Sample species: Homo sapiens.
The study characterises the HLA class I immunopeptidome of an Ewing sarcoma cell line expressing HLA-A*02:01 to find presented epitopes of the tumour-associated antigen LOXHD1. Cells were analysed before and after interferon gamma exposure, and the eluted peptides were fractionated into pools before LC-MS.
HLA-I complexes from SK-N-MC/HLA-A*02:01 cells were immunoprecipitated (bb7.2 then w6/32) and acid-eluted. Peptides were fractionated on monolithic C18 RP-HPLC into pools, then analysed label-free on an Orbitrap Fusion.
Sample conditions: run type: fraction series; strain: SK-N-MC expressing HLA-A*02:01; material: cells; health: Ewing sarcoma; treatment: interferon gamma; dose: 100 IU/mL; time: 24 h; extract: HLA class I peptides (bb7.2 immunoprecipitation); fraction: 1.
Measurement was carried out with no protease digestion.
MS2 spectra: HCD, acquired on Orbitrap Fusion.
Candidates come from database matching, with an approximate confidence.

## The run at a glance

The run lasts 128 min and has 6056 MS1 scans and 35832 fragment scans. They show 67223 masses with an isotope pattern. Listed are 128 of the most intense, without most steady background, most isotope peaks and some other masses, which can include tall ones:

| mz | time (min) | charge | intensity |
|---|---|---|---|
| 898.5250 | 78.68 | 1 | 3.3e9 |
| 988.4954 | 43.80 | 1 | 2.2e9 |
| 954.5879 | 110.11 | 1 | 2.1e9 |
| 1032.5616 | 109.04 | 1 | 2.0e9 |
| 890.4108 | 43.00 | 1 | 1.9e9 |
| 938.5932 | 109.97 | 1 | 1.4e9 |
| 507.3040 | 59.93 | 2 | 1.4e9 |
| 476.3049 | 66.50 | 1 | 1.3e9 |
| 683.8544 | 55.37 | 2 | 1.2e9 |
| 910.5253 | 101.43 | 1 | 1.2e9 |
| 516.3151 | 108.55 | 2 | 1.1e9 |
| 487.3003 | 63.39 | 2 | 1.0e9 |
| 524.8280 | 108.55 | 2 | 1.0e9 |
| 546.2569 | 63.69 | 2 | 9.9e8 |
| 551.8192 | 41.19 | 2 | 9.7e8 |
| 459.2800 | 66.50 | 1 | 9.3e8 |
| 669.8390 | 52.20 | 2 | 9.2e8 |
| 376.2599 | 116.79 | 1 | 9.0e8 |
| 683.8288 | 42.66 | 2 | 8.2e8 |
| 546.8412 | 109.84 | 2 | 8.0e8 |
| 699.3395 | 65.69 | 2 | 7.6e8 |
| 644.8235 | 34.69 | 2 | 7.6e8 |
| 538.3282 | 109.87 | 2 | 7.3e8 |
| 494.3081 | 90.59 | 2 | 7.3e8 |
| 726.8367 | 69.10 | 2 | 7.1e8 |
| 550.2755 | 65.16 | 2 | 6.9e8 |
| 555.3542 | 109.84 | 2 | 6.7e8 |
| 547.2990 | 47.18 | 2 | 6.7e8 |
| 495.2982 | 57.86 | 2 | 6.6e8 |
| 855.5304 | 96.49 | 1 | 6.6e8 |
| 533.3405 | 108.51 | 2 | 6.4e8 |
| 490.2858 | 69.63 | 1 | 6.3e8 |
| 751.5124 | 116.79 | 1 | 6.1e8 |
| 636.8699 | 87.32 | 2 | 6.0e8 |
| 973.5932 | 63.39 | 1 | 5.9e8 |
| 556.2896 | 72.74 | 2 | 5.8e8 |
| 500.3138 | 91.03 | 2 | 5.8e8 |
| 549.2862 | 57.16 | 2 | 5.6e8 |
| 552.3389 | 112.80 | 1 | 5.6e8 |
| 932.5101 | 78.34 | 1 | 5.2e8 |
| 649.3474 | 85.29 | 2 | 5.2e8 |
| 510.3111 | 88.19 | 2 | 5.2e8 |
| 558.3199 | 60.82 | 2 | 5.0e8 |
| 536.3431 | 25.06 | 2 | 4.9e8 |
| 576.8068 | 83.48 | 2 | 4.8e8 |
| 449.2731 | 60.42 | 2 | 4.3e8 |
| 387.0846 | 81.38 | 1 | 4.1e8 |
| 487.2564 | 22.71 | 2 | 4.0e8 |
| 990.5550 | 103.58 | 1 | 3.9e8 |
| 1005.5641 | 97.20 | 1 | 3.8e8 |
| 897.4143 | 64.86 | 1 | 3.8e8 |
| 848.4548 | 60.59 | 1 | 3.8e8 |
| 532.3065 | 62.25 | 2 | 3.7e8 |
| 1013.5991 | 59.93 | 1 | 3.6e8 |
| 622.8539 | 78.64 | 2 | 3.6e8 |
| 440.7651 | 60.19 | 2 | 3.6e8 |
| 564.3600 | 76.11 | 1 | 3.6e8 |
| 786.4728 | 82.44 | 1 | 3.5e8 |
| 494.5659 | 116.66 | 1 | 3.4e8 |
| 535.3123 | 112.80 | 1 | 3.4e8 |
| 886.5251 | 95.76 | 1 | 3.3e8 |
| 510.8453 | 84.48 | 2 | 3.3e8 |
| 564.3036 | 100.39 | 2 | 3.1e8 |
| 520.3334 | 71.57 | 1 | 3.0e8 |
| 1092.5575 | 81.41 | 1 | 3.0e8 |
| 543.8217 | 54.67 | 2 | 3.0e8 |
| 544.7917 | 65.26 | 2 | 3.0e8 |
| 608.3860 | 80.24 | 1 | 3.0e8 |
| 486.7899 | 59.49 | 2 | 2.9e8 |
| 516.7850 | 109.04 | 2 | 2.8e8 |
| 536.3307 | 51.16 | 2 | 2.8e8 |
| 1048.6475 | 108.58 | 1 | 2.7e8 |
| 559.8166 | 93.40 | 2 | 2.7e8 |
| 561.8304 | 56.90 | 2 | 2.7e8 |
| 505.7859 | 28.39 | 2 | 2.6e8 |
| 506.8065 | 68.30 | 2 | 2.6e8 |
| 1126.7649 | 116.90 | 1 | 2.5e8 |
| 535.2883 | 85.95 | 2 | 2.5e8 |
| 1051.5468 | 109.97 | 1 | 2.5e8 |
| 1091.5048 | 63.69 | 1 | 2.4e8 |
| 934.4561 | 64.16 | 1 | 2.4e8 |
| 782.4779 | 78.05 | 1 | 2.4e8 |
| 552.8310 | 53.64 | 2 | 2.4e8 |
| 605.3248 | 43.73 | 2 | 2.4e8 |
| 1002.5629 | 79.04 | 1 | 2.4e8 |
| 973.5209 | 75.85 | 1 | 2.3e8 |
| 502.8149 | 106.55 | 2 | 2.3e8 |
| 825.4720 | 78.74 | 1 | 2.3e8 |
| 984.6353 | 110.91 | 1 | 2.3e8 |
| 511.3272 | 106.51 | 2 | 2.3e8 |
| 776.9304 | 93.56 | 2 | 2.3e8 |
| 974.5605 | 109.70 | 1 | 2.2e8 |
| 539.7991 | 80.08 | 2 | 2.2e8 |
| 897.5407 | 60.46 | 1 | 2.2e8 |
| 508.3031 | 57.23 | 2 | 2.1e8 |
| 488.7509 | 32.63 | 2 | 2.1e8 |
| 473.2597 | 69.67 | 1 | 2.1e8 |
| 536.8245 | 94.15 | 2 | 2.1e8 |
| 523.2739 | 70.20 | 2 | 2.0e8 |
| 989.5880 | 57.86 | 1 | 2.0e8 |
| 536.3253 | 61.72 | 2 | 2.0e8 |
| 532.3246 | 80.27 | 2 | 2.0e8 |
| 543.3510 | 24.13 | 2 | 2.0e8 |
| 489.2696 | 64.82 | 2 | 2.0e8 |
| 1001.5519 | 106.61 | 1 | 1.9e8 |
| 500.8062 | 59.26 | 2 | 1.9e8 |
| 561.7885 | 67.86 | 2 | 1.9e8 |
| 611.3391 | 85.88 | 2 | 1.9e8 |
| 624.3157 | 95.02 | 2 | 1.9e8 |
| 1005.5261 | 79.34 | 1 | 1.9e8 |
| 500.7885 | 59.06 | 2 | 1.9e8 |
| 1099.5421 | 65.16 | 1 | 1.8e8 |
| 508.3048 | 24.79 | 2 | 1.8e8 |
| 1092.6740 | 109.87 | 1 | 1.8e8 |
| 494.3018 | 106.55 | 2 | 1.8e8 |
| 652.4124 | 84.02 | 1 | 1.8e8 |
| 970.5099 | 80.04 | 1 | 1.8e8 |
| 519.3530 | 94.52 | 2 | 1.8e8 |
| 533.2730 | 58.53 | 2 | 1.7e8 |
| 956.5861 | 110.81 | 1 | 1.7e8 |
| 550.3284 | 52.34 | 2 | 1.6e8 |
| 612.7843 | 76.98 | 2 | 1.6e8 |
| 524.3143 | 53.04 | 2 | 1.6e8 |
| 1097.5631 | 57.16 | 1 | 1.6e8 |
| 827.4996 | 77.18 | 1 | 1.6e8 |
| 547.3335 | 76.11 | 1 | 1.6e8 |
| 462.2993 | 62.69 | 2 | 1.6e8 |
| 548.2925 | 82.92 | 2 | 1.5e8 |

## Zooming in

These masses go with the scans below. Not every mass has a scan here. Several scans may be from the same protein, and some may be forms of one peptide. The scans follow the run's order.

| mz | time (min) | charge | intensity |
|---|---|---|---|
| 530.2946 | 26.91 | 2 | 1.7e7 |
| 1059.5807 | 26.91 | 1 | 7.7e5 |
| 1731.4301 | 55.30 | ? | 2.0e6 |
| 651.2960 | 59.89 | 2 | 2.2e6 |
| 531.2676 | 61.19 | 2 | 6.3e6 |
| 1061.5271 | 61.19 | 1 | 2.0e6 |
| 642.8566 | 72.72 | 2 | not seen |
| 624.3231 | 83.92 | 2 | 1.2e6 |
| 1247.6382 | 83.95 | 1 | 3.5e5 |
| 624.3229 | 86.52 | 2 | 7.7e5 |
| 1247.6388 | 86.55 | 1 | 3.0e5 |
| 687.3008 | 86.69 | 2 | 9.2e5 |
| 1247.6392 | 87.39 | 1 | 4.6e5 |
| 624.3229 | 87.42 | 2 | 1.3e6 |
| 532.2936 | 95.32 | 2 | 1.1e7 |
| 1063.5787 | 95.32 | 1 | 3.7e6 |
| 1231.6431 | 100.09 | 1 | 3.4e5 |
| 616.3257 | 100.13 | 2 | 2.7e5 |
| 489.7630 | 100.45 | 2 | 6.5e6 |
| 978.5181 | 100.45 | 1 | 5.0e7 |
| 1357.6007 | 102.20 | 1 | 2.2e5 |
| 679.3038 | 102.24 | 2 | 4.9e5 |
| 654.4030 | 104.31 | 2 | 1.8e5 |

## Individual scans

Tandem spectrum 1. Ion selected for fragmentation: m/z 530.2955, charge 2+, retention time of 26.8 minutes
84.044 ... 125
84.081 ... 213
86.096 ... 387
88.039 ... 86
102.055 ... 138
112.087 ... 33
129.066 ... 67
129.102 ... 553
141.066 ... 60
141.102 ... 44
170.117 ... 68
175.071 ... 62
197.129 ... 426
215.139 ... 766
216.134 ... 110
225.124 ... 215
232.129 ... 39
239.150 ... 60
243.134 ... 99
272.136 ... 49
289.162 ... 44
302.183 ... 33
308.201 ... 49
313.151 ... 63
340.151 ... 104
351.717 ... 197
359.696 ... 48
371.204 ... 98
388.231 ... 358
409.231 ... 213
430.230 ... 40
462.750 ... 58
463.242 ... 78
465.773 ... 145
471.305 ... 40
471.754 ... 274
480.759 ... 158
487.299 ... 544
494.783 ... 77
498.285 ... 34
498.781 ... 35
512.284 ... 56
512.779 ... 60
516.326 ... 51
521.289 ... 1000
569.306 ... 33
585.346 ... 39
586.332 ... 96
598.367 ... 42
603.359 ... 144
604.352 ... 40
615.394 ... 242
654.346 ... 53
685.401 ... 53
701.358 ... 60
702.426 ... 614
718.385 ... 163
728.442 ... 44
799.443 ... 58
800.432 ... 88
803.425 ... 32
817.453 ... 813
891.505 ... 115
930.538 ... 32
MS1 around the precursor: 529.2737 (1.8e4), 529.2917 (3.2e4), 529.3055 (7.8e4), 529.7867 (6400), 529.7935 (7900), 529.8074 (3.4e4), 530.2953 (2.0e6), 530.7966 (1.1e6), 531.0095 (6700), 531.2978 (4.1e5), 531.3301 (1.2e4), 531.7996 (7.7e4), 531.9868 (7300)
Proposed peptide: ELDSKVRNV - confident, 99%
Peak assignments:
84.044 → imm. E-H2O
84.081 → imm. K-NH3
86.096 → imm. L/I
88.039 → imm. D
102.055 → a(1)
112.087 → imm. R-NH3
215.139 → a(2)
216.134 → internal-SK
225.124 → b(2)-H2O
232.129 → y(2)
243.134 → b(2)
308.201 → y(5)^2
340.151 → b(3)-H2O
351.717 → y(6)^2
371.204 → y(3)-NH3
388.231 → y(3)
409.231 → y(7)^2
430.230 → internal-DSKV
462.750 → b(8)-H2O^2
463.242 → b(8)-NH3^2
465.773 → y(8)^2
471.305 → internal-SKVR
471.754 → b(8)^2
487.299 → y(4)
521.289 → parent-H2O^2
598.367 → y(5)-NH3
615.394 → y(5)
654.346 → b(6)-H2O
685.401 → y(6)-NH3
702.426 → y(6)
799.443 → y(7)-H2O
800.432 → y(7)-NH3
817.453 → y(7)
930.538 → y(8)

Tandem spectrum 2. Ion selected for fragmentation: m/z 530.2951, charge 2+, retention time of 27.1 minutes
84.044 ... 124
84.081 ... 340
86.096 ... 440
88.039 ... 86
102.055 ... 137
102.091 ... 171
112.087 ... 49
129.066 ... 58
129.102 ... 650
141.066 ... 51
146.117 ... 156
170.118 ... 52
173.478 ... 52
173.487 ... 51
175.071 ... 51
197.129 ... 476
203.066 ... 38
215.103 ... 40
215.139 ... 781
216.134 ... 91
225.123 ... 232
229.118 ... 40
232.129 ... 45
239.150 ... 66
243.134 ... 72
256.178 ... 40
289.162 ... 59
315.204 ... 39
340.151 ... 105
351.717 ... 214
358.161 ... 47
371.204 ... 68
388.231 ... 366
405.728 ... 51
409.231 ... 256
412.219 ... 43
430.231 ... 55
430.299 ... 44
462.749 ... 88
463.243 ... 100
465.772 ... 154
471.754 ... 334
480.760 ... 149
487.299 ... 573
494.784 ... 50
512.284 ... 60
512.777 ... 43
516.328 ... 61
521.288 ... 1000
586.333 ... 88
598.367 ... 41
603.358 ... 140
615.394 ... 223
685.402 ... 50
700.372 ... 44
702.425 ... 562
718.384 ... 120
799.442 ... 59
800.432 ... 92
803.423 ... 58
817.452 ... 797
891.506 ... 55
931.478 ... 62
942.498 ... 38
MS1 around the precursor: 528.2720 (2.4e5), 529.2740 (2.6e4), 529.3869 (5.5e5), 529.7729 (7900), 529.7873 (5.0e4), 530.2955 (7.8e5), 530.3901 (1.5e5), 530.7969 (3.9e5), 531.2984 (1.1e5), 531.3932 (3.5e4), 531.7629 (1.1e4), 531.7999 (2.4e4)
Same precursor as scan 1 and at about the same time. Recurring here: scan 1's y(3), y(4), y(5), y(6), y(6)^2, y(7), y(7)^2 and y(8)^2.
Proposed peptide: ELDSKVRNV - confident, 99%
Peak assignments:
84.044 → imm. E-H2O
84.081 → imm. K-NH3
86.096 → imm. L/I
88.039 → imm. D
102.055 → a(1)
112.087 → imm. R-NH3
175.071 → internal-DS-CO
203.066 → internal-DS
215.103 → y(2)-NH3
215.139 → a(2)
216.134 → internal-SK
225.123 → b(2)-H2O
229.118 → internal-LD
232.129 → y(2)
243.134 → b(2)
256.178 → internal-VR
315.204 → internal-SKV
340.151 → b(3)-H2O
351.717 → y(6)^2
358.161 → b(3)
371.204 → y(3)-NH3
388.231 → y(3)
405.728 → b(7)-H2O^2
409.231 → y(7)^2
430.231 → internal-DSKV
462.749 → b(8)-H2O^2
463.243 → b(8)-NH3^2
465.772 → y(8)^2
471.754 → b(8)^2
487.299 → y(4)
521.288 → parent-H2O^2
598.367 → y(5)-NH3
615.394 → y(5)
685.402 → y(6)-NH3
702.425 → y(6)
799.442 → y(7)-H2O
800.432 → y(7)-NH3
817.452 → y(7)
942.498 → b(8)

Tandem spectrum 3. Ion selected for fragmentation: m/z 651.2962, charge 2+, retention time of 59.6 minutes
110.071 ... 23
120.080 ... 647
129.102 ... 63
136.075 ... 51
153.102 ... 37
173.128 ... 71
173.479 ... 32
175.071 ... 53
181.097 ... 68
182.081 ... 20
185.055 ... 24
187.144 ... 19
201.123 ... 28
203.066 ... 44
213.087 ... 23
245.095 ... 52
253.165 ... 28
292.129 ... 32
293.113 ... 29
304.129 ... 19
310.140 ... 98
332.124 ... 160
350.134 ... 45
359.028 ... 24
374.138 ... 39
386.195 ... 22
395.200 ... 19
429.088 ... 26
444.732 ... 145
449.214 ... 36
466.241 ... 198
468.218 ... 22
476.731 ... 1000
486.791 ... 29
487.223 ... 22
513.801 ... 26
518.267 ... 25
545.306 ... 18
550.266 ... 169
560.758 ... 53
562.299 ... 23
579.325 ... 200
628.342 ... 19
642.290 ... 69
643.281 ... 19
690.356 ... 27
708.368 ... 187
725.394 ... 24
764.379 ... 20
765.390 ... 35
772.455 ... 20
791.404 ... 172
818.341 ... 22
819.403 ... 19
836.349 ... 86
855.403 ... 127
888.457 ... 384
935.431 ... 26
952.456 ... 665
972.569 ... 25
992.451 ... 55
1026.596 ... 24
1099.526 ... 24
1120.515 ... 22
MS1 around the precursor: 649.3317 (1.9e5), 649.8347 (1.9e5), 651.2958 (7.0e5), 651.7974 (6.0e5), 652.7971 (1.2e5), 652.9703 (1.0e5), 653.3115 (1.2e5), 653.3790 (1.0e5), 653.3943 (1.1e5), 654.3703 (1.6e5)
Proposed peptide: DSFPM[+15.9949]EIRQY - confident, 99%
Peak assignments:
120.080 → imm. F
136.075 → imm. Y
175.071 → a(2)
182.081 → y(1)
185.055 → b(2)-H2O
203.066 → b(2)
245.095 → internal-PM[+15.9949]
292.129 → y(2)-H2O
293.113 → y(2)-NH3
310.140 → y(2)
332.124 → b(3)-H2O
350.134 → b(3)
374.138 → internal-PM[+15.9949]E
444.732 → y(7)-CH4SO^2
449.214 → y(3)-NH3
466.241 → y(3)
468.218 → y(7)-NH3^2
476.731 → y(7)^2
487.223 → internal-PM[+15.9949]EI
518.267 → y(8)-CH4SO^2
550.266 → y(8)^2
560.758 → b(9)^2
562.299 → y(4)-NH3
579.325 → y(4)
642.290 → parent-H2O^2
690.356 → y(5)-H2O
708.368 → y(5)
791.404 → y(6)-CH4SO
818.341 → b(7)-H2O
836.349 → b(7)
855.403 → y(6)
888.457 → y(7)-CH4SO
935.431 → y(7)-NH3
952.456 → y(7)
992.451 → b(8)
1099.526 → y(8)
1120.515 → b(9)

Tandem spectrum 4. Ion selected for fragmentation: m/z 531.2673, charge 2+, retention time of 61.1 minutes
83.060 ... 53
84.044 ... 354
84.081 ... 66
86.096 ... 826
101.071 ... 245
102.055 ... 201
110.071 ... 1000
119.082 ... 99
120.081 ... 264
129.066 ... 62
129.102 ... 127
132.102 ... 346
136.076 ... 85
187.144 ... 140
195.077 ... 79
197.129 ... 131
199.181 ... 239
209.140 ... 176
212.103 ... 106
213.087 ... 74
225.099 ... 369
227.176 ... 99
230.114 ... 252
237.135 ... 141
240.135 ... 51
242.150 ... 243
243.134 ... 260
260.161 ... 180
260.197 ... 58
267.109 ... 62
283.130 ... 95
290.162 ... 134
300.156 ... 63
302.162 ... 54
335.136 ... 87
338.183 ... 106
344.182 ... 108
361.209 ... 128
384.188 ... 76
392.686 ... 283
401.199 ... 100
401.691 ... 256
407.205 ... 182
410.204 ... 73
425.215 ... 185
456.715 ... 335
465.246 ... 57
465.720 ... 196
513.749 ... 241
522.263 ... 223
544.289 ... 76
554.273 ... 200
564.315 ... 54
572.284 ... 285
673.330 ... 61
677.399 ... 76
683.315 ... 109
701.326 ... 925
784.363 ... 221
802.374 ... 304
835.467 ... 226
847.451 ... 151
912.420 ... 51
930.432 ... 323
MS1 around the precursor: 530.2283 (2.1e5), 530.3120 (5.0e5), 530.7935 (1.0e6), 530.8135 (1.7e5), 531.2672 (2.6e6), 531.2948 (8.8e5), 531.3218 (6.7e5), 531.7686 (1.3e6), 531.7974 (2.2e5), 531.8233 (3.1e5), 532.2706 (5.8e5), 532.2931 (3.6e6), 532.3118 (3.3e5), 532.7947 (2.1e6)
Proposed peptide: HSLSFETQL - confident, 99%
Peak assignments:
84.044 → imm. E-H2O
86.096 → imm. L/I
101.071 → imm. Q
102.055 → imm. E
110.071 → imm. H
120.081 → imm. F
132.102 → y(1)
212.103 → internal-TQ-H2O
225.099 → b(2)
230.114 → internal-TQ
242.150 → y(2)-H2O
243.134 → y(2)-NH3
260.161 → y(2)
338.183 → b(3)
344.182 → y(3)-NH3
361.209 → y(3)
392.686 → b(7)-H2O^2
401.691 → b(7)^2
407.205 → b(4)-H2O
425.215 → b(4)
456.715 → b(8)-H2O^2
465.720 → b(8)^2
522.263 → parent-H2O^2
544.289 → a(5)
554.273 → b(5)-H2O
572.284 → b(5)
673.330 → a(6)
683.315 → b(6)-H2O
701.326 → b(6)
784.363 → b(7)-H2O
802.374 → b(7)
912.420 → b(8)-H2O
930.432 → b(8)
Probably mixed in: HVLDVIHEV [z=2] - b(2) 237.135, y(3) 384.188, b(4) 465.246, b(5) 564.315, b(6) 677.399

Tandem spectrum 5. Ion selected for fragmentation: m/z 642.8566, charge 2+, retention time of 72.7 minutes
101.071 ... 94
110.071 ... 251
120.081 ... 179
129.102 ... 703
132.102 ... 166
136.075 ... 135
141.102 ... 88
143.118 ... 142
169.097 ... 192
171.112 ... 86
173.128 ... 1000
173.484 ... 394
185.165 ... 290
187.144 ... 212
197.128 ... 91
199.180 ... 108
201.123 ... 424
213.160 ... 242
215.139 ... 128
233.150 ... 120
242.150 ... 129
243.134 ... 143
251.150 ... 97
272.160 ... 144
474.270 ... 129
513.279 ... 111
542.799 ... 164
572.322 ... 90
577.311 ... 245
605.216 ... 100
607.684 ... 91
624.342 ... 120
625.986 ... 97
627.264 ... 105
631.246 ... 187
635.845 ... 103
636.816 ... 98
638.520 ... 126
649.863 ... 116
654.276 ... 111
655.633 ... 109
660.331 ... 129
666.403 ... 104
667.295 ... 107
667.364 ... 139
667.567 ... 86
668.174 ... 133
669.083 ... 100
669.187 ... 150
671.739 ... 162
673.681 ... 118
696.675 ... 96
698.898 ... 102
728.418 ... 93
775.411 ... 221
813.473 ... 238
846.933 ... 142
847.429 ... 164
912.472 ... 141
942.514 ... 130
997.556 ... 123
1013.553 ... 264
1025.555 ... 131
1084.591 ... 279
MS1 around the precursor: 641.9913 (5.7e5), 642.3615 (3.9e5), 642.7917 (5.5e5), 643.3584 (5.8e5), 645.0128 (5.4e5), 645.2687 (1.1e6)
Proposed peptide: SLAAEFRHLQL - confident, 99%
Peak assignments:
101.071 → imm. Q
110.071 → imm. H
120.081 → imm. F
132.102 → y(1)
173.128 → a(2)
201.123 → b(2)
242.150 → y(2)-H2O
243.134 → y(2)-NH3
272.160 → b(3)
513.279 → b(9)^2
542.799 → y(9)^2
577.311 → b(10)^2
666.403 → y(5)
775.411 → b(7)
813.473 → y(6)
912.472 → b(8)
942.514 → y(7)
997.556 → a(9)
1013.553 → y(8)
1025.555 → b(9)
1084.591 → y(9)

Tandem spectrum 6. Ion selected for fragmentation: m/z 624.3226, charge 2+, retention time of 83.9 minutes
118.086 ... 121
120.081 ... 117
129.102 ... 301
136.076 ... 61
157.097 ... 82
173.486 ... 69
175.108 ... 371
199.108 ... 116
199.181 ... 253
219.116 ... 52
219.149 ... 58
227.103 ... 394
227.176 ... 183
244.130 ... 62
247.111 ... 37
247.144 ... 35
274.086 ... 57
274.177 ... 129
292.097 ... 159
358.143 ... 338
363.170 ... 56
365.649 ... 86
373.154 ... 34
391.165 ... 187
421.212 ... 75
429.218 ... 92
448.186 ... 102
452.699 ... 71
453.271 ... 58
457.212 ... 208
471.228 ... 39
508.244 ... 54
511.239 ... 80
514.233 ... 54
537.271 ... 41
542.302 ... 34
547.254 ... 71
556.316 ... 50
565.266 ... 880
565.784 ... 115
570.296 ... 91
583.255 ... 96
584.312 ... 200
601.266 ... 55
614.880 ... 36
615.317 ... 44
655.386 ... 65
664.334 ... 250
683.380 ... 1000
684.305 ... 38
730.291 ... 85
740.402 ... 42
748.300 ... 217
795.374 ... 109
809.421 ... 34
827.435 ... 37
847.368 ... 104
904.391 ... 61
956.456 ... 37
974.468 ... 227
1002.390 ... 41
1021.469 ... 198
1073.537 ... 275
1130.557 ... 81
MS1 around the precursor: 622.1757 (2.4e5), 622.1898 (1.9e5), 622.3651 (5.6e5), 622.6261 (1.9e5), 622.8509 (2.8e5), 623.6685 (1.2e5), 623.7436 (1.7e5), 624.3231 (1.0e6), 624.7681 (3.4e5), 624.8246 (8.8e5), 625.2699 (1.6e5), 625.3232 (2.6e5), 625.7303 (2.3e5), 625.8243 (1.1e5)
Proposed peptide: ILPEMVGSM[+15.9949]VGV - confident, 99%
Peak assignments:
118.086 → y(1)
157.097 → y(2)-H2O
175.108 → y(2)
199.108 → internal-PE-CO
199.181 → a(2)
219.116 → internal-M[+15.9949]V-CO
227.103 → internal-PE
227.176 → b(2)
244.130 → internal-VGS
247.111 → internal-M[+15.9949]V
274.086 → internal-GSM[+15.9949]-H2O
274.177 → y(3)
292.097 → internal-GSM[+15.9949]
358.143 → internal-PEM
391.165 → internal-VGSM[+15.9949]
421.212 → y(4)
453.271 → b(4)
457.212 → internal-PEMV
471.228 → internal-LPEM
508.244 → y(5)
514.233 → internal-PEMVG
547.254 → y(6)-H2O
556.316 → a(5)
565.266 → y(6)
584.312 → b(5)
601.266 → internal-PEMVGS
615.317 → parent-H2O^2
655.386 → a(6)
664.334 → y(7)
683.380 → b(6)
740.402 → b(7)
795.374 → y(8)
809.421 → b(8)-H2O
827.435 → b(8)
956.456 → b(9)-H2O
974.468 → b(9)
1021.469 → y(10)
1073.537 → b(10)
1130.557 → b(11)

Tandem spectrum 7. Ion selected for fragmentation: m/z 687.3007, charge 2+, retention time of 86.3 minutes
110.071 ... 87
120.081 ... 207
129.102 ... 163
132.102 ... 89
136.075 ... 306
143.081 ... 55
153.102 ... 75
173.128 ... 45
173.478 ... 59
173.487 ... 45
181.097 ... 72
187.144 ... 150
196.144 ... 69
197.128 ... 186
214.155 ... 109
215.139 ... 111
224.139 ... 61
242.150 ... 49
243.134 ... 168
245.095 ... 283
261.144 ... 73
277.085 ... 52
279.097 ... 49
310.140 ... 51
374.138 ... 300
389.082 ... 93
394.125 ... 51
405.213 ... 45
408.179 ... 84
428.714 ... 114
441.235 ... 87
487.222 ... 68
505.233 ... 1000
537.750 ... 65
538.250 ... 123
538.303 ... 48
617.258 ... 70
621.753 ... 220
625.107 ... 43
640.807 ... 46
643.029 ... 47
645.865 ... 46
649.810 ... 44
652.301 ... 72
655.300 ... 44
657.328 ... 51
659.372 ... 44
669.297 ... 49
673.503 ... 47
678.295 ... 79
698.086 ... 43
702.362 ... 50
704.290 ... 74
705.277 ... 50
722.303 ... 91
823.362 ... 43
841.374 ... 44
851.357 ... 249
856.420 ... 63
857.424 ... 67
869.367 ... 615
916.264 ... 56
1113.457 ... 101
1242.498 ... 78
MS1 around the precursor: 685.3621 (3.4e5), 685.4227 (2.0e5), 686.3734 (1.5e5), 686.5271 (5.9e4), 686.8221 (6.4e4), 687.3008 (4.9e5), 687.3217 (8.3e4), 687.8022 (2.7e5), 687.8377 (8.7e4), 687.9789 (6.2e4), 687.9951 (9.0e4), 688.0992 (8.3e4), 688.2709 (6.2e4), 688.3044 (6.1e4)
Proposed peptide: QLYDDSFPM[+15.9949]EI - confident, 99%
Peak assignments:
120.081 → imm. F
132.102 → y(1)
136.075 → imm. Y
214.155 → a(2)
224.139 → b(2)-H2O
242.150 → b(2)
243.134 → y(2)-H2O
245.095 → internal-PM[+15.9949]
261.144 → y(2)
277.085 → internal-M[+15.9949]E
279.097 → internal-YD
374.138 → internal-PM[+15.9949]E
394.125 → internal-YDD
405.213 → b(3)
408.179 → y(3)
441.235 → y(4)-CH4SO
487.222 → y(4)-H2O
505.233 → y(4)
617.258 → b(5)-H2O
652.301 → y(5)
655.300 → parent-CH4SO^2
678.295 → parent-H2O^2
704.290 → b(6)-H2O
705.277 → b(6)-NH3
722.303 → b(6)
841.374 → a(7)
851.357 → b(7)-H2O
869.367 → b(7)
1113.457 → b(9)
1242.498 → b(10)

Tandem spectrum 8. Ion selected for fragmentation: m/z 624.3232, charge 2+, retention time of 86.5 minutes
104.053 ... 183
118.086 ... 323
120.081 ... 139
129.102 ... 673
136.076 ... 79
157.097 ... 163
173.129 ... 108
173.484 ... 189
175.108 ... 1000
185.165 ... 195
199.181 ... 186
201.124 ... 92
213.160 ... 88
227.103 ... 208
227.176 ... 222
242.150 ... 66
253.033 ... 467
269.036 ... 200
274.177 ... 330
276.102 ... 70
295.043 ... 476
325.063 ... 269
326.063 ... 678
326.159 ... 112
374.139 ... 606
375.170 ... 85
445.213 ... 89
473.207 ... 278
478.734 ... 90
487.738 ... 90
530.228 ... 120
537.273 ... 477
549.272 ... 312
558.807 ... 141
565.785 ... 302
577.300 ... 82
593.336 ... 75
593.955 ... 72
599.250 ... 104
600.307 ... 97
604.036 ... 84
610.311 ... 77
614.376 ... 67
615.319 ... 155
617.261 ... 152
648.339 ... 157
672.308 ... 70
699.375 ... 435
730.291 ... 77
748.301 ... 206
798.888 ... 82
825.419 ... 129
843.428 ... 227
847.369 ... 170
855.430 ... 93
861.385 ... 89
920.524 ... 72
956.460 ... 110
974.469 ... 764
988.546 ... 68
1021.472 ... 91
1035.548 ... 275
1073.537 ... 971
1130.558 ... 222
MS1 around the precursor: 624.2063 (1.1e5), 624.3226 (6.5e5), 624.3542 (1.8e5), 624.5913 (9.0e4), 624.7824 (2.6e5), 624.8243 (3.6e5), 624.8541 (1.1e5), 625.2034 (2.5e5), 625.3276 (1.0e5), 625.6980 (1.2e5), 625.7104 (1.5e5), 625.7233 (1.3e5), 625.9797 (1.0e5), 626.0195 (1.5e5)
Same precursor as scan 6, but 3 min later. A modification may sit on another residue here, which would move the fragments between the two sites. The peaks in common include that scan's b(2), b(9), b(10), b(11), y(1), y(2), y(3) and y(10).
Proposed peptide: ILPEM[+15.9949]VGSMVGV - confident, 99%
Peak assignments:
104.053 → imm. M
118.086 → y(1)
157.097 → y(2)-H2O
175.108 → y(2)
199.181 → a(2)
227.103 → internal-PE
227.176 → b(2)
274.177 → y(3)
276.102 → internal-GSM
374.139 → internal-PEM[+15.9949]
375.170 → internal-VGSM
473.207 → internal-PEM[+15.9949]V
530.228 → internal-PEM[+15.9949]VG
549.272 → y(6)
600.307 → b(5)
615.319 → parent-H2O^2
617.261 → internal-PEM[+15.9949]VGS
648.339 → y(7)
699.375 → b(6)
825.419 → b(8)-H2O
843.428 → b(8)
956.460 → b(9)-H2O
974.469 → b(9)
1021.472 → y(10)
1073.537 → b(10)
1130.558 → b(11)

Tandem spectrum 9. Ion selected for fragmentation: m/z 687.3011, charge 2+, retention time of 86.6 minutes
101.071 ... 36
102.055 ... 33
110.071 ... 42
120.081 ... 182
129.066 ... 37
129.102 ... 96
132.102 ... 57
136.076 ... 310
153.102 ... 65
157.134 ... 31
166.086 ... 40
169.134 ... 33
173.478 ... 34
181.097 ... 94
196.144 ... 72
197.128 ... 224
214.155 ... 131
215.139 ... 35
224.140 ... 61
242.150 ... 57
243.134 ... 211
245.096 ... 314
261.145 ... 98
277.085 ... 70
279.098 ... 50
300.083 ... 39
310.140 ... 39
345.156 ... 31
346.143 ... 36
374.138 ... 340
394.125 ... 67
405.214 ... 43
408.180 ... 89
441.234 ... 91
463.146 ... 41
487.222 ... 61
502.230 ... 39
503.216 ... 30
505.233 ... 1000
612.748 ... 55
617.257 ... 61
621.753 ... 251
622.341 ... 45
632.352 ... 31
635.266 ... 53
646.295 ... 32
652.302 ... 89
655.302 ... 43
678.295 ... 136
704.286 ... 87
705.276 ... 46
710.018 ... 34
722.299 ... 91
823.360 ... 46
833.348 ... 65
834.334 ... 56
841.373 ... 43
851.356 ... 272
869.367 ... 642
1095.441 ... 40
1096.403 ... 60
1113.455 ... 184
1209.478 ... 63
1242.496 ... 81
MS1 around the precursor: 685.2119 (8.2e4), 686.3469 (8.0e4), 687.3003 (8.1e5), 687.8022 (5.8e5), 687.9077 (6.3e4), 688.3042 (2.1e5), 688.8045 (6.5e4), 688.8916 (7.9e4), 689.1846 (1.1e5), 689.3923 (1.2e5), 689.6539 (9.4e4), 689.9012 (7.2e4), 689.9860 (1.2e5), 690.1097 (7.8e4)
Same precursor as scan 7 and at about the same time. The peaks in common include scan 7's b(7), b(9), b(10), y(1), y(2), y(3), y(4) and y(5).
Proposed peptide: QLYDDSFPM[+15.9949]EI - confident, 99%
Peak assignments:
101.071 → a(1)
102.055 → imm. E
120.081 → imm. F
132.102 → y(1)
136.076 → imm. Y
214.155 → a(2)
224.140 → b(2)-H2O
242.150 → b(2)
243.134 → y(2)-H2O
245.096 → internal-PM[+15.9949]
261.145 → y(2)
277.085 → internal-M[+15.9949]E
279.098 → internal-YD
374.138 → internal-PM[+15.9949]E
394.125 → internal-YDD
405.214 → b(3)
408.180 → y(3)
441.234 → y(4)-CH4SO
487.222 → y(4)-H2O
502.230 → b(4)-H2O
503.216 → b(4)-NH3
505.233 → y(4)
617.257 → b(5)-H2O
635.266 → b(5)
652.302 → y(5)
655.302 → parent-CH4SO^2
678.295 → parent-H2O^2
704.286 → b(6)-H2O
705.276 → b(6)-NH3
722.299 → b(6)
841.373 → a(7)
851.356 → b(7)-H2O
869.367 → b(7)
1095.441 → b(9)-H2O
1113.455 → b(9)
1242.496 → b(10)

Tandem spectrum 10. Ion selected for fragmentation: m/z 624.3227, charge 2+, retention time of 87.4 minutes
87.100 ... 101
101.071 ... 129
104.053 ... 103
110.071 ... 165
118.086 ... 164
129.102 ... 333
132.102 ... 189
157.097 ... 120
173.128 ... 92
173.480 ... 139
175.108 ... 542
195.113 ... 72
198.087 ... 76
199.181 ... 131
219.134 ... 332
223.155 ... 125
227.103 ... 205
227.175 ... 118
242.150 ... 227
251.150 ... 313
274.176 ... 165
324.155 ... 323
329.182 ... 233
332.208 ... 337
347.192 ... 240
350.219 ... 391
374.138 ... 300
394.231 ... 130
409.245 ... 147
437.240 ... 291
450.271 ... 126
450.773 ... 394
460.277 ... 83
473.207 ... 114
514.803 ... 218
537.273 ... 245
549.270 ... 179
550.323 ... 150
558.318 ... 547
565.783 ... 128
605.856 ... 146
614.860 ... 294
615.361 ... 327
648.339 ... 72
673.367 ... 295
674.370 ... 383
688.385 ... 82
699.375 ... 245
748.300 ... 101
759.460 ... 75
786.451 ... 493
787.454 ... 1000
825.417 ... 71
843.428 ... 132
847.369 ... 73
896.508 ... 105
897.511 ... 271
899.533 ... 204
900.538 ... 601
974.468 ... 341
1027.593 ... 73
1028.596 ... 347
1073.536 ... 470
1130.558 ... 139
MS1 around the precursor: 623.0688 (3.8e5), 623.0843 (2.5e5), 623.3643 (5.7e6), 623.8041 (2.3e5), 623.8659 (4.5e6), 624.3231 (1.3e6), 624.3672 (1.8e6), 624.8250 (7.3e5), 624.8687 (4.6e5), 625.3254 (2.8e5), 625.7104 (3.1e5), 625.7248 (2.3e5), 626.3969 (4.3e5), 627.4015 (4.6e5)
Same precursor as scan 6, but 4 min later. A modification may sit on another residue here, which would move the fragments between the two sites. The peaks in common include scan 6's b(2), b(9), b(10), b(11), y(1), y(2) and y(3).
Proposed peptide: ILPEM[+15.9949]VGSMVGV - confident, 99%
Peak assignments:
104.053 → imm. M
118.086 → y(1)
157.097 → y(2)-H2O
175.108 → y(2)
199.181 → a(2)
227.175 → b(2)
274.176 → y(3)
549.270 → y(6)
648.339 → y(7)
699.375 → b(6)
825.417 → b(8)-H2O
843.428 → b(8)
974.468 → b(9)
1073.536 → b(10)
1130.558 → b(11)
Probably mixed in: HLVPPEIIQSL [z=2] - y(1) 132.102, y(2) 219.134, b(2) 251.150, y(3) 347.192, b(3) 350.219, y(4) 460.277, b(6) 673.367, b(7) 786.451, y(8) 896.508, b(8) 899.533, b(9) 1027.593

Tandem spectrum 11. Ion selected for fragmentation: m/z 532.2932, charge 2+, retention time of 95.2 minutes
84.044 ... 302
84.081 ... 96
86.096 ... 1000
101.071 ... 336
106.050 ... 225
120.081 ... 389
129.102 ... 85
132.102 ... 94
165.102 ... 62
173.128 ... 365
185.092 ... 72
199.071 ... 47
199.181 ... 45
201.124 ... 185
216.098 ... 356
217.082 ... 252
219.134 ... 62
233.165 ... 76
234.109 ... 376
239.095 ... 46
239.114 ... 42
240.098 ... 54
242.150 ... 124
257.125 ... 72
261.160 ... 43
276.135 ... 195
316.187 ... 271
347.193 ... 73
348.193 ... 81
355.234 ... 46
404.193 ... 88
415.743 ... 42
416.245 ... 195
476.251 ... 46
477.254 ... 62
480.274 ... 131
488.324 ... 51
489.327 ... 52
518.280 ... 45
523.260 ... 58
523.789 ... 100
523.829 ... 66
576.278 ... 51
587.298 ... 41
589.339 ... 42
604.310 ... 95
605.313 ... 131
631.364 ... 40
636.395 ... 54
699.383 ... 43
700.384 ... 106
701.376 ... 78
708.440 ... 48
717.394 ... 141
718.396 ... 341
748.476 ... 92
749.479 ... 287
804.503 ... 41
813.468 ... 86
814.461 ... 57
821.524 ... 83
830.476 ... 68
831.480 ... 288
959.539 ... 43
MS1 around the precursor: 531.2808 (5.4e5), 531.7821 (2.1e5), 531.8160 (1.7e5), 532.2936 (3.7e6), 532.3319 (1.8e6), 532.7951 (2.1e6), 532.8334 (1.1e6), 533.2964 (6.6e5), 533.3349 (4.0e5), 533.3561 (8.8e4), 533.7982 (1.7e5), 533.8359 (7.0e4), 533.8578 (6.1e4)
Proposed peptide: SLFQQLIQS - probable, 90%; alternatively SLFQQLLQS - unlikely, 5%
Peak assignments (best match):
84.044 → imm. Q-NH3
86.096 → imm. L/I
101.071 → imm. Q
106.050 → y(1)
120.081 → imm. F
173.128 → a(2)
201.124 → b(2)
216.098 → y(2)-H2O
217.082 → y(2)-NH3
233.165 → internal-LF-CO
234.109 → y(2)
242.150 → internal-QL
257.125 → internal-QQ
261.160 → internal-LF
276.135 → internal-FQ
347.193 → y(3)
348.193 → b(3)
355.234 → internal-QLI
404.193 → internal-FQQ
476.251 → b(4)
604.310 → b(5)
699.383 → b(6)-H2O
717.394 → b(6)
830.476 → b(7)

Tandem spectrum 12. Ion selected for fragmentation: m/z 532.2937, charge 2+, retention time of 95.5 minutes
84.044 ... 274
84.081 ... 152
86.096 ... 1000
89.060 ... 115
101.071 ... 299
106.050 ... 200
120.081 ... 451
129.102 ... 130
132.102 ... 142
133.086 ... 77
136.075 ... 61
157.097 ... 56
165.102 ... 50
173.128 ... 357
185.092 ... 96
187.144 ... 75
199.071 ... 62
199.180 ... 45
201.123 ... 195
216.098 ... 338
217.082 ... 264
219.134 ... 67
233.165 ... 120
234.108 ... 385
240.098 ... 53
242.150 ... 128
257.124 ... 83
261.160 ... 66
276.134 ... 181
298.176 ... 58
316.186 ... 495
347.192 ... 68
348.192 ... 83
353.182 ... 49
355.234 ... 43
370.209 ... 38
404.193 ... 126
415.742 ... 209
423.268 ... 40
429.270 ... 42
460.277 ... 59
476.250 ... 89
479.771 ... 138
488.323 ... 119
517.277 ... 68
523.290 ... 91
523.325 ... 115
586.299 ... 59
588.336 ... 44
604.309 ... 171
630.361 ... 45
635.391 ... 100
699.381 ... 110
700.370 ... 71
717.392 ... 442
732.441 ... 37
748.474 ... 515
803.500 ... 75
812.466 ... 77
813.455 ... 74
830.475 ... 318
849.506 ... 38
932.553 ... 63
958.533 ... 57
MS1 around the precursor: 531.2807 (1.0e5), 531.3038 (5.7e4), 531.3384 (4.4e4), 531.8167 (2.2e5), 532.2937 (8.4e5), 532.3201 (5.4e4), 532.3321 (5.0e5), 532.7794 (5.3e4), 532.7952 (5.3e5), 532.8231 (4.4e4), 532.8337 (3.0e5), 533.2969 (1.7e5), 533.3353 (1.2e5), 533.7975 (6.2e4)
Same precursor as scan 11 and at about the same time. Shared peaks include scan 11's b(3), b(4), b(5), b(6), b(7), y(1), y(2) and y(3).
Proposed peptide: SLFQQLIQS - probable, 90%; alternatively SLFQQLLQS - unlikely, 5%
Peak assignments (best match):
84.044 → imm. Q-NH3
86.096 → imm. L/I
101.071 → imm. Q
106.050 → y(1)
120.081 → imm. F
173.128 → a(2)
201.123 → b(2)
216.098 → y(2)-H2O
217.082 → y(2)-NH3
234.108 → y(2)
242.150 → internal-QL
257.124 → internal-QQ
276.134 → internal-FQ
347.192 → y(3)
348.192 → b(3)
355.234 → internal-QLI
370.209 → internal-QQL
404.193 → internal-FQQ
460.277 → y(4)
476.250 → b(4)
517.277 → internal-LFQQ
523.290 → parent-H2O^2
586.299 → b(5)-H2O
588.336 → y(5)
604.309 → b(5)
699.381 → b(6)-H2O
700.370 → b(6)-NH3
717.392 → b(6)
812.466 → b(7)-H2O
813.455 → b(7)-NH3
830.475 → b(7)
958.533 → b(8)
Probably mixed in: FLKVFIPSL [z=2] - y(1) 132.102, y(2) 219.134, b(2) 261.160, y(3) 316.186, y(4) 429.270, b(4) 488.323, b(5) 635.391, b(6) 748.474, y(7) 803.500, b(8) 932.553

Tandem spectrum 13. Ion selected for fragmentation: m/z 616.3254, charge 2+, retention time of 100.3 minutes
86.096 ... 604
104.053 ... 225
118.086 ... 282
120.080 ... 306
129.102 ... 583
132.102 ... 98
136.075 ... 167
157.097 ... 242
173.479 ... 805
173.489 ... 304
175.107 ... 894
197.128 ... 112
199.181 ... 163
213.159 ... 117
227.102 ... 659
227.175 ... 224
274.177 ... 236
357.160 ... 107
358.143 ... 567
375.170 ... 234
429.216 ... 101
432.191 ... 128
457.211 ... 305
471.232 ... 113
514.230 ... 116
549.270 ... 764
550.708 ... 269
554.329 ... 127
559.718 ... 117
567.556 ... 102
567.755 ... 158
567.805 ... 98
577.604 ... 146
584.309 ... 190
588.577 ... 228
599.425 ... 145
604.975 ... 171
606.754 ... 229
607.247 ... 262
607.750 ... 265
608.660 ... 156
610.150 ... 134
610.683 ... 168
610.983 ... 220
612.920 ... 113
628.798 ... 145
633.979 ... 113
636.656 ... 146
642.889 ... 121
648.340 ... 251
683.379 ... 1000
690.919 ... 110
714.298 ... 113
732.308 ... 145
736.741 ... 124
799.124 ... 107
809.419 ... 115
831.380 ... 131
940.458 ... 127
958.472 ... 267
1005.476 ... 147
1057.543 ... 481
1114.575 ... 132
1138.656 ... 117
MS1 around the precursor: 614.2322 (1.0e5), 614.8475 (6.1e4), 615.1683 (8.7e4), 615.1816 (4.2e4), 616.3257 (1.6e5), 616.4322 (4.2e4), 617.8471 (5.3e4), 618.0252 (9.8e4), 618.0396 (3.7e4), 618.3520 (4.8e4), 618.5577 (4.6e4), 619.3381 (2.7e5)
Relative to scan 6, this peptide measures about 15.99 Da lighter. The peaks in common include that scan's b(2), b(5), b(6), y(1), y(2) and y(3). Moved by the same mass: that scan's b(9) to 958.472, b(10) to 1057.543, b(11) to 1114.575, y(6) to 549.270, y(7) to 648.340.
Proposed peptide: ILPEMVGSMVGV - confident, 99%
Peak assignments:
86.096 → imm. L/I
104.053 → imm. M
118.086 → y(1)
157.097 → y(2)-H2O
175.107 → y(2)
199.181 → a(2)
227.175 → b(2)
274.177 → y(3)
358.143 → internal-PEM
375.170 → internal-MVGS
457.211 → internal-PEMV
514.230 → internal-PEMVG
549.270 → y(6)
584.309 → b(5)
648.340 → y(7)
683.379 → b(6)
809.419 → b(8)-H2O
940.458 → b(9)-H2O
958.472 → b(9)
1005.476 → y(10)
1057.543 → b(10)
1114.575 → b(11)

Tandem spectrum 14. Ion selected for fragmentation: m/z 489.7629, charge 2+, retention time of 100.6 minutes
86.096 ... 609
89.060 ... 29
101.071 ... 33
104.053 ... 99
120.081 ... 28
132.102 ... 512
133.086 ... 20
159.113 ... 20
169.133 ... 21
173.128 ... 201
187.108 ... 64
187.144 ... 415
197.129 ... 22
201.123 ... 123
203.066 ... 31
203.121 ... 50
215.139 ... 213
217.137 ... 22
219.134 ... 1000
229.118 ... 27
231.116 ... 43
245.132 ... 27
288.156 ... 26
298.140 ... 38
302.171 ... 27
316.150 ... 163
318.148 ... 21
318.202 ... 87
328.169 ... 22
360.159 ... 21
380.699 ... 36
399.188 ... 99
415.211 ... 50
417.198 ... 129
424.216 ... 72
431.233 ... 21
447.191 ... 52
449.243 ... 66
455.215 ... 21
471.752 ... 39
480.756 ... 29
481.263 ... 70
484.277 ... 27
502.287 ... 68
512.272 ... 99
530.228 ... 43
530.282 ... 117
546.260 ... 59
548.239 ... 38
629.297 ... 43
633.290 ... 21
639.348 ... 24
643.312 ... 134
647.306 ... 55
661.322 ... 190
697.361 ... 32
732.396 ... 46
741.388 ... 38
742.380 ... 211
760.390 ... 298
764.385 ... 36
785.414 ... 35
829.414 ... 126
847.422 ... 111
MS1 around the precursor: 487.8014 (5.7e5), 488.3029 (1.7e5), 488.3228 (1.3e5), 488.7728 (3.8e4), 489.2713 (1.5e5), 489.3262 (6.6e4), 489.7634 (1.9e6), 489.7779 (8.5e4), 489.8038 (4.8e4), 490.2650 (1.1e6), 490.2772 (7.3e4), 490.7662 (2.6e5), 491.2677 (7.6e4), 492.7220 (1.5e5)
Proposed peptide: TLSDIMVSL - confident, 99%
Peak assignments:
86.096 → imm. L/I
104.053 → imm. M
132.102 → y(1)
159.113 → internal-VS-CO
187.108 → internal-VS
187.144 → a(2)
197.129 → b(2)-H2O
201.123 → y(2)-H2O
203.066 → internal-SD
203.121 → internal-MV-CO
215.139 → b(2)
217.137 → internal-IM-CO
219.134 → y(2)
229.118 → internal-DI
231.116 → internal-MV
245.132 → internal-IM
298.140 → internal-LSD-H2O
302.171 → b(3)
316.150 → internal-LSD
318.148 → internal-MVS
318.202 → y(3)
360.159 → internal-DIM
399.188 → b(4)-H2O
417.198 → b(4)
431.233 → y(4)-H2O
447.191 → internal-SDIM
449.243 → y(4)
480.756 → parent-H2O^2
502.287 → a(5)
512.272 → b(5)-H2O
530.282 → b(5)
643.312 → b(6)-H2O
661.322 → b(6)
732.396 → a(7)
742.380 → b(7)-H2O
760.390 → b(7)
764.385 → y(7)
829.414 → b(8)-H2O
847.422 → b(8)

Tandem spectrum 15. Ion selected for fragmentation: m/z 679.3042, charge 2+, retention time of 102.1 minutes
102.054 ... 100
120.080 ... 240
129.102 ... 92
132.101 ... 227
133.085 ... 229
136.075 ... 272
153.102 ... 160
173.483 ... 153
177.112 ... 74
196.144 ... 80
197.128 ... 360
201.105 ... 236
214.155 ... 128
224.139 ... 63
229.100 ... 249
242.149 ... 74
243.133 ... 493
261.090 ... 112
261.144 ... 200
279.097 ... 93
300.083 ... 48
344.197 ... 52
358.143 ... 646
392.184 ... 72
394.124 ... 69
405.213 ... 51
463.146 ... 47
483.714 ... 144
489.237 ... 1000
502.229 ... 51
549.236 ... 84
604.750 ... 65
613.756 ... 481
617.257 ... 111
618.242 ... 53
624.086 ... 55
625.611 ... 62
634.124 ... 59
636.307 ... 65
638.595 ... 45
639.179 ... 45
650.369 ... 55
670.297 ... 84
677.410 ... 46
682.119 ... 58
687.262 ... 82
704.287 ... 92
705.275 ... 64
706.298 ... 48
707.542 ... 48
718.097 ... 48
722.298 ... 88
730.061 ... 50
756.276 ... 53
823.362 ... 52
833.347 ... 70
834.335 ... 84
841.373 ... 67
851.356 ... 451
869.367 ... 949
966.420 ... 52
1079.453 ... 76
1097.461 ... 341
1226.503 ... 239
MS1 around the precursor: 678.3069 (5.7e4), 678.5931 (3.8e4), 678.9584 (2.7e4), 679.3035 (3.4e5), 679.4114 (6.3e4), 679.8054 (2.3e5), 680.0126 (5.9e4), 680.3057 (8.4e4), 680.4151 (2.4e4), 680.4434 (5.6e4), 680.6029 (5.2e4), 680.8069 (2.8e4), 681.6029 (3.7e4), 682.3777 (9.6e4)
Relative to scan 7, this peptide measures about 15.99 Da lighter. Recurring here: that scan's b(2), b(3), b(6), b(7), y(1) and y(2). Moved by the same mass: scan 7's b(9) to 1097.461, b(10) to 1226.503, y(3) to 392.184, y(4) to 489.237, y(5) to 636.307.
Proposed peptide: QLYDDSFPMEI - confident, 99%
Peak assignments:
102.054 → imm. E
120.080 → imm. F
132.101 → y(1)
136.075 → imm. Y
201.105 → internal-PM-CO
214.155 → a(2)
224.139 → b(2)-H2O
229.100 → internal-PM
242.149 → b(2)
243.133 → y(2)-H2O
261.090 → internal-ME
261.144 → y(2)
279.097 → internal-YD
358.143 → internal-PME
392.184 → y(3)
394.124 → internal-YDD
405.213 → b(3)
489.237 → y(4)
502.229 → b(4)-H2O
617.257 → b(5)-H2O
618.242 → b(5)-NH3
636.307 → y(5)
670.297 → parent-H2O^2
704.287 → b(6)-H2O
705.275 → b(6)-NH3
722.298 → b(6)
841.373 → a(7)
851.356 → b(7)-H2O
869.367 → b(7)
966.420 → b(8)
1079.453 → b(9)-H2O
1097.461 → b(9)
1226.503 → b(10)

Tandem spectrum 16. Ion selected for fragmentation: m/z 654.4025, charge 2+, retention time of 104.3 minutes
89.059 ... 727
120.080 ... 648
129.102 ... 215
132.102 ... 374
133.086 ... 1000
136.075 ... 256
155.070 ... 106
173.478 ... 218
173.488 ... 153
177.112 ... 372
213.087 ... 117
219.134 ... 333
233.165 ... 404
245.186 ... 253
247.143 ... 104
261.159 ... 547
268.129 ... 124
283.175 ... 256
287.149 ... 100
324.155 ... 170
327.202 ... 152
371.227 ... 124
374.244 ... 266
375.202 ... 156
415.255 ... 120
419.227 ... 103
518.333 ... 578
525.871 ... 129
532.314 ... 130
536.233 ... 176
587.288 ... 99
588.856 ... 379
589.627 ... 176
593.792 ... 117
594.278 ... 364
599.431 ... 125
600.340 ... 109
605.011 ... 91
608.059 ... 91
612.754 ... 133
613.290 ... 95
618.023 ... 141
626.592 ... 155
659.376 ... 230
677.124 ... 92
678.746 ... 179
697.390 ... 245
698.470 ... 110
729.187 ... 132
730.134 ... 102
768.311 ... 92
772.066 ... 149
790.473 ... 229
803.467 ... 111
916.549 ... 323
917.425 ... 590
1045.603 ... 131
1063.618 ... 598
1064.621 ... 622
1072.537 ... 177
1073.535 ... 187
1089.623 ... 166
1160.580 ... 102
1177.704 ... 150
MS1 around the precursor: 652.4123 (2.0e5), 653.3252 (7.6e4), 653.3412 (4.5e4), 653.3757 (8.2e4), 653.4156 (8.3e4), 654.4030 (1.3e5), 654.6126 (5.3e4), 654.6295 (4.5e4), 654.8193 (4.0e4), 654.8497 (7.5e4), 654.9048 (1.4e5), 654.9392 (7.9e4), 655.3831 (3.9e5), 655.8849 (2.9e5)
Proposed peptide: KILYPSTLFLL - confident, 99%
Peak assignments:
120.080 → imm. F
132.102 → y(1)
136.075 → imm. Y
245.186 → y(2)
374.244 → y(3)-H2O
518.333 → b(4)
532.314 → b(9)^2
588.856 → b(10)^2
659.376 → internal-PSTLFL
790.473 → y(7)
803.467 → b(7)
916.549 → b(8)
1045.603 → b(9)-H2O
1063.618 → b(9)
1064.621 → b(9)+i

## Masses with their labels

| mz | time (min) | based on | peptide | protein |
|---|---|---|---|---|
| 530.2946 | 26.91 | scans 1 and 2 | ELDSKVRNV | STAT1 |
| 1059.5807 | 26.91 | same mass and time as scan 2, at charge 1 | ELDSKVRNV | STAT1 |
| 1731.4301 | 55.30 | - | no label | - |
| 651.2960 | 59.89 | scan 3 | DSFPM[+15.9949]EIRQY | STAT1 |
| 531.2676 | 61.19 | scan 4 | HSLSFETQL | STAT1 |
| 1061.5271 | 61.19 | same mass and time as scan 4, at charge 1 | HSLSFETQL | STAT1 |
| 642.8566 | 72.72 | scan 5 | SLAAEFRHLQL | STAT1 |
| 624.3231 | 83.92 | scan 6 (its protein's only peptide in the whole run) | ILPEMVGSM[+15.9949]VGV | RPS15 (rests on one peptide) |
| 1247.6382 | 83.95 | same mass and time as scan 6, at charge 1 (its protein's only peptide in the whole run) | ILPEMVGSM[+15.9949]VGV | RPS15 (rests on one peptide) |
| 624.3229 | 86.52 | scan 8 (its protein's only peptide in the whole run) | ILPEM[+15.9949]VGSMVGV | RPS15 (rests on one peptide) |
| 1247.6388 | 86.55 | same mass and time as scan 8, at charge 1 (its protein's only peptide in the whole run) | ILPEM[+15.9949]VGSMVGV | RPS15 (rests on one peptide) |
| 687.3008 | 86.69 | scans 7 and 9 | QLYDDSFPM[+15.9949]EI | STAT1 |
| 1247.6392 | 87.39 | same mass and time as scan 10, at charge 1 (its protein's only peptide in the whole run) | ILPEM[+15.9949]VGSMVGV | RPS15 (rests on one peptide) |
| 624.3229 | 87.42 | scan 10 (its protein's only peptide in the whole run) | ILPEM[+15.9949]VGSMVGV | RPS15 (rests on one peptide) |
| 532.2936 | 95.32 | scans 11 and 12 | SLFQQLIQS | STAT1 (or a close relative) |
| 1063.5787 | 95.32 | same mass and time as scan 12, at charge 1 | SLFQQLIQS | STAT1 (or a close relative) |
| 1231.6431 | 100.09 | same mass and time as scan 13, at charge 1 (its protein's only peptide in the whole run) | ILPEMVGSMVGV | RPS15 (rests on one peptide) |
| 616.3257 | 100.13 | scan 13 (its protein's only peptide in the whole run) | ILPEMVGSMVGV | RPS15 (rests on one peptide) |
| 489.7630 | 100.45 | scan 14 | TLSDIMVSL | TEX10 |
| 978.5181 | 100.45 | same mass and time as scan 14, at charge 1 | TLSDIMVSL | TEX10 |
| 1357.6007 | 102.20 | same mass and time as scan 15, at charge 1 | QLYDDSFPMEI | STAT1 |
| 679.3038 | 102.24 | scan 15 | QLYDDSFPMEI | STAT1 |
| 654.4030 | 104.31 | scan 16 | KILYPSTLFLL | PPP3CB |

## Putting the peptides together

- Scans 1, 2, 3, 4, 5, 7, 9, 11, 12 and 15: 6 peptides of Signal transducer and activator of transcription 1-alpha/beta (STAT1, P42224). These scans cover residues 20-33, 141-149, 307-315, 399-409 and 431-439 of its 750 residues. 1 of the peptides could also come from a close relative.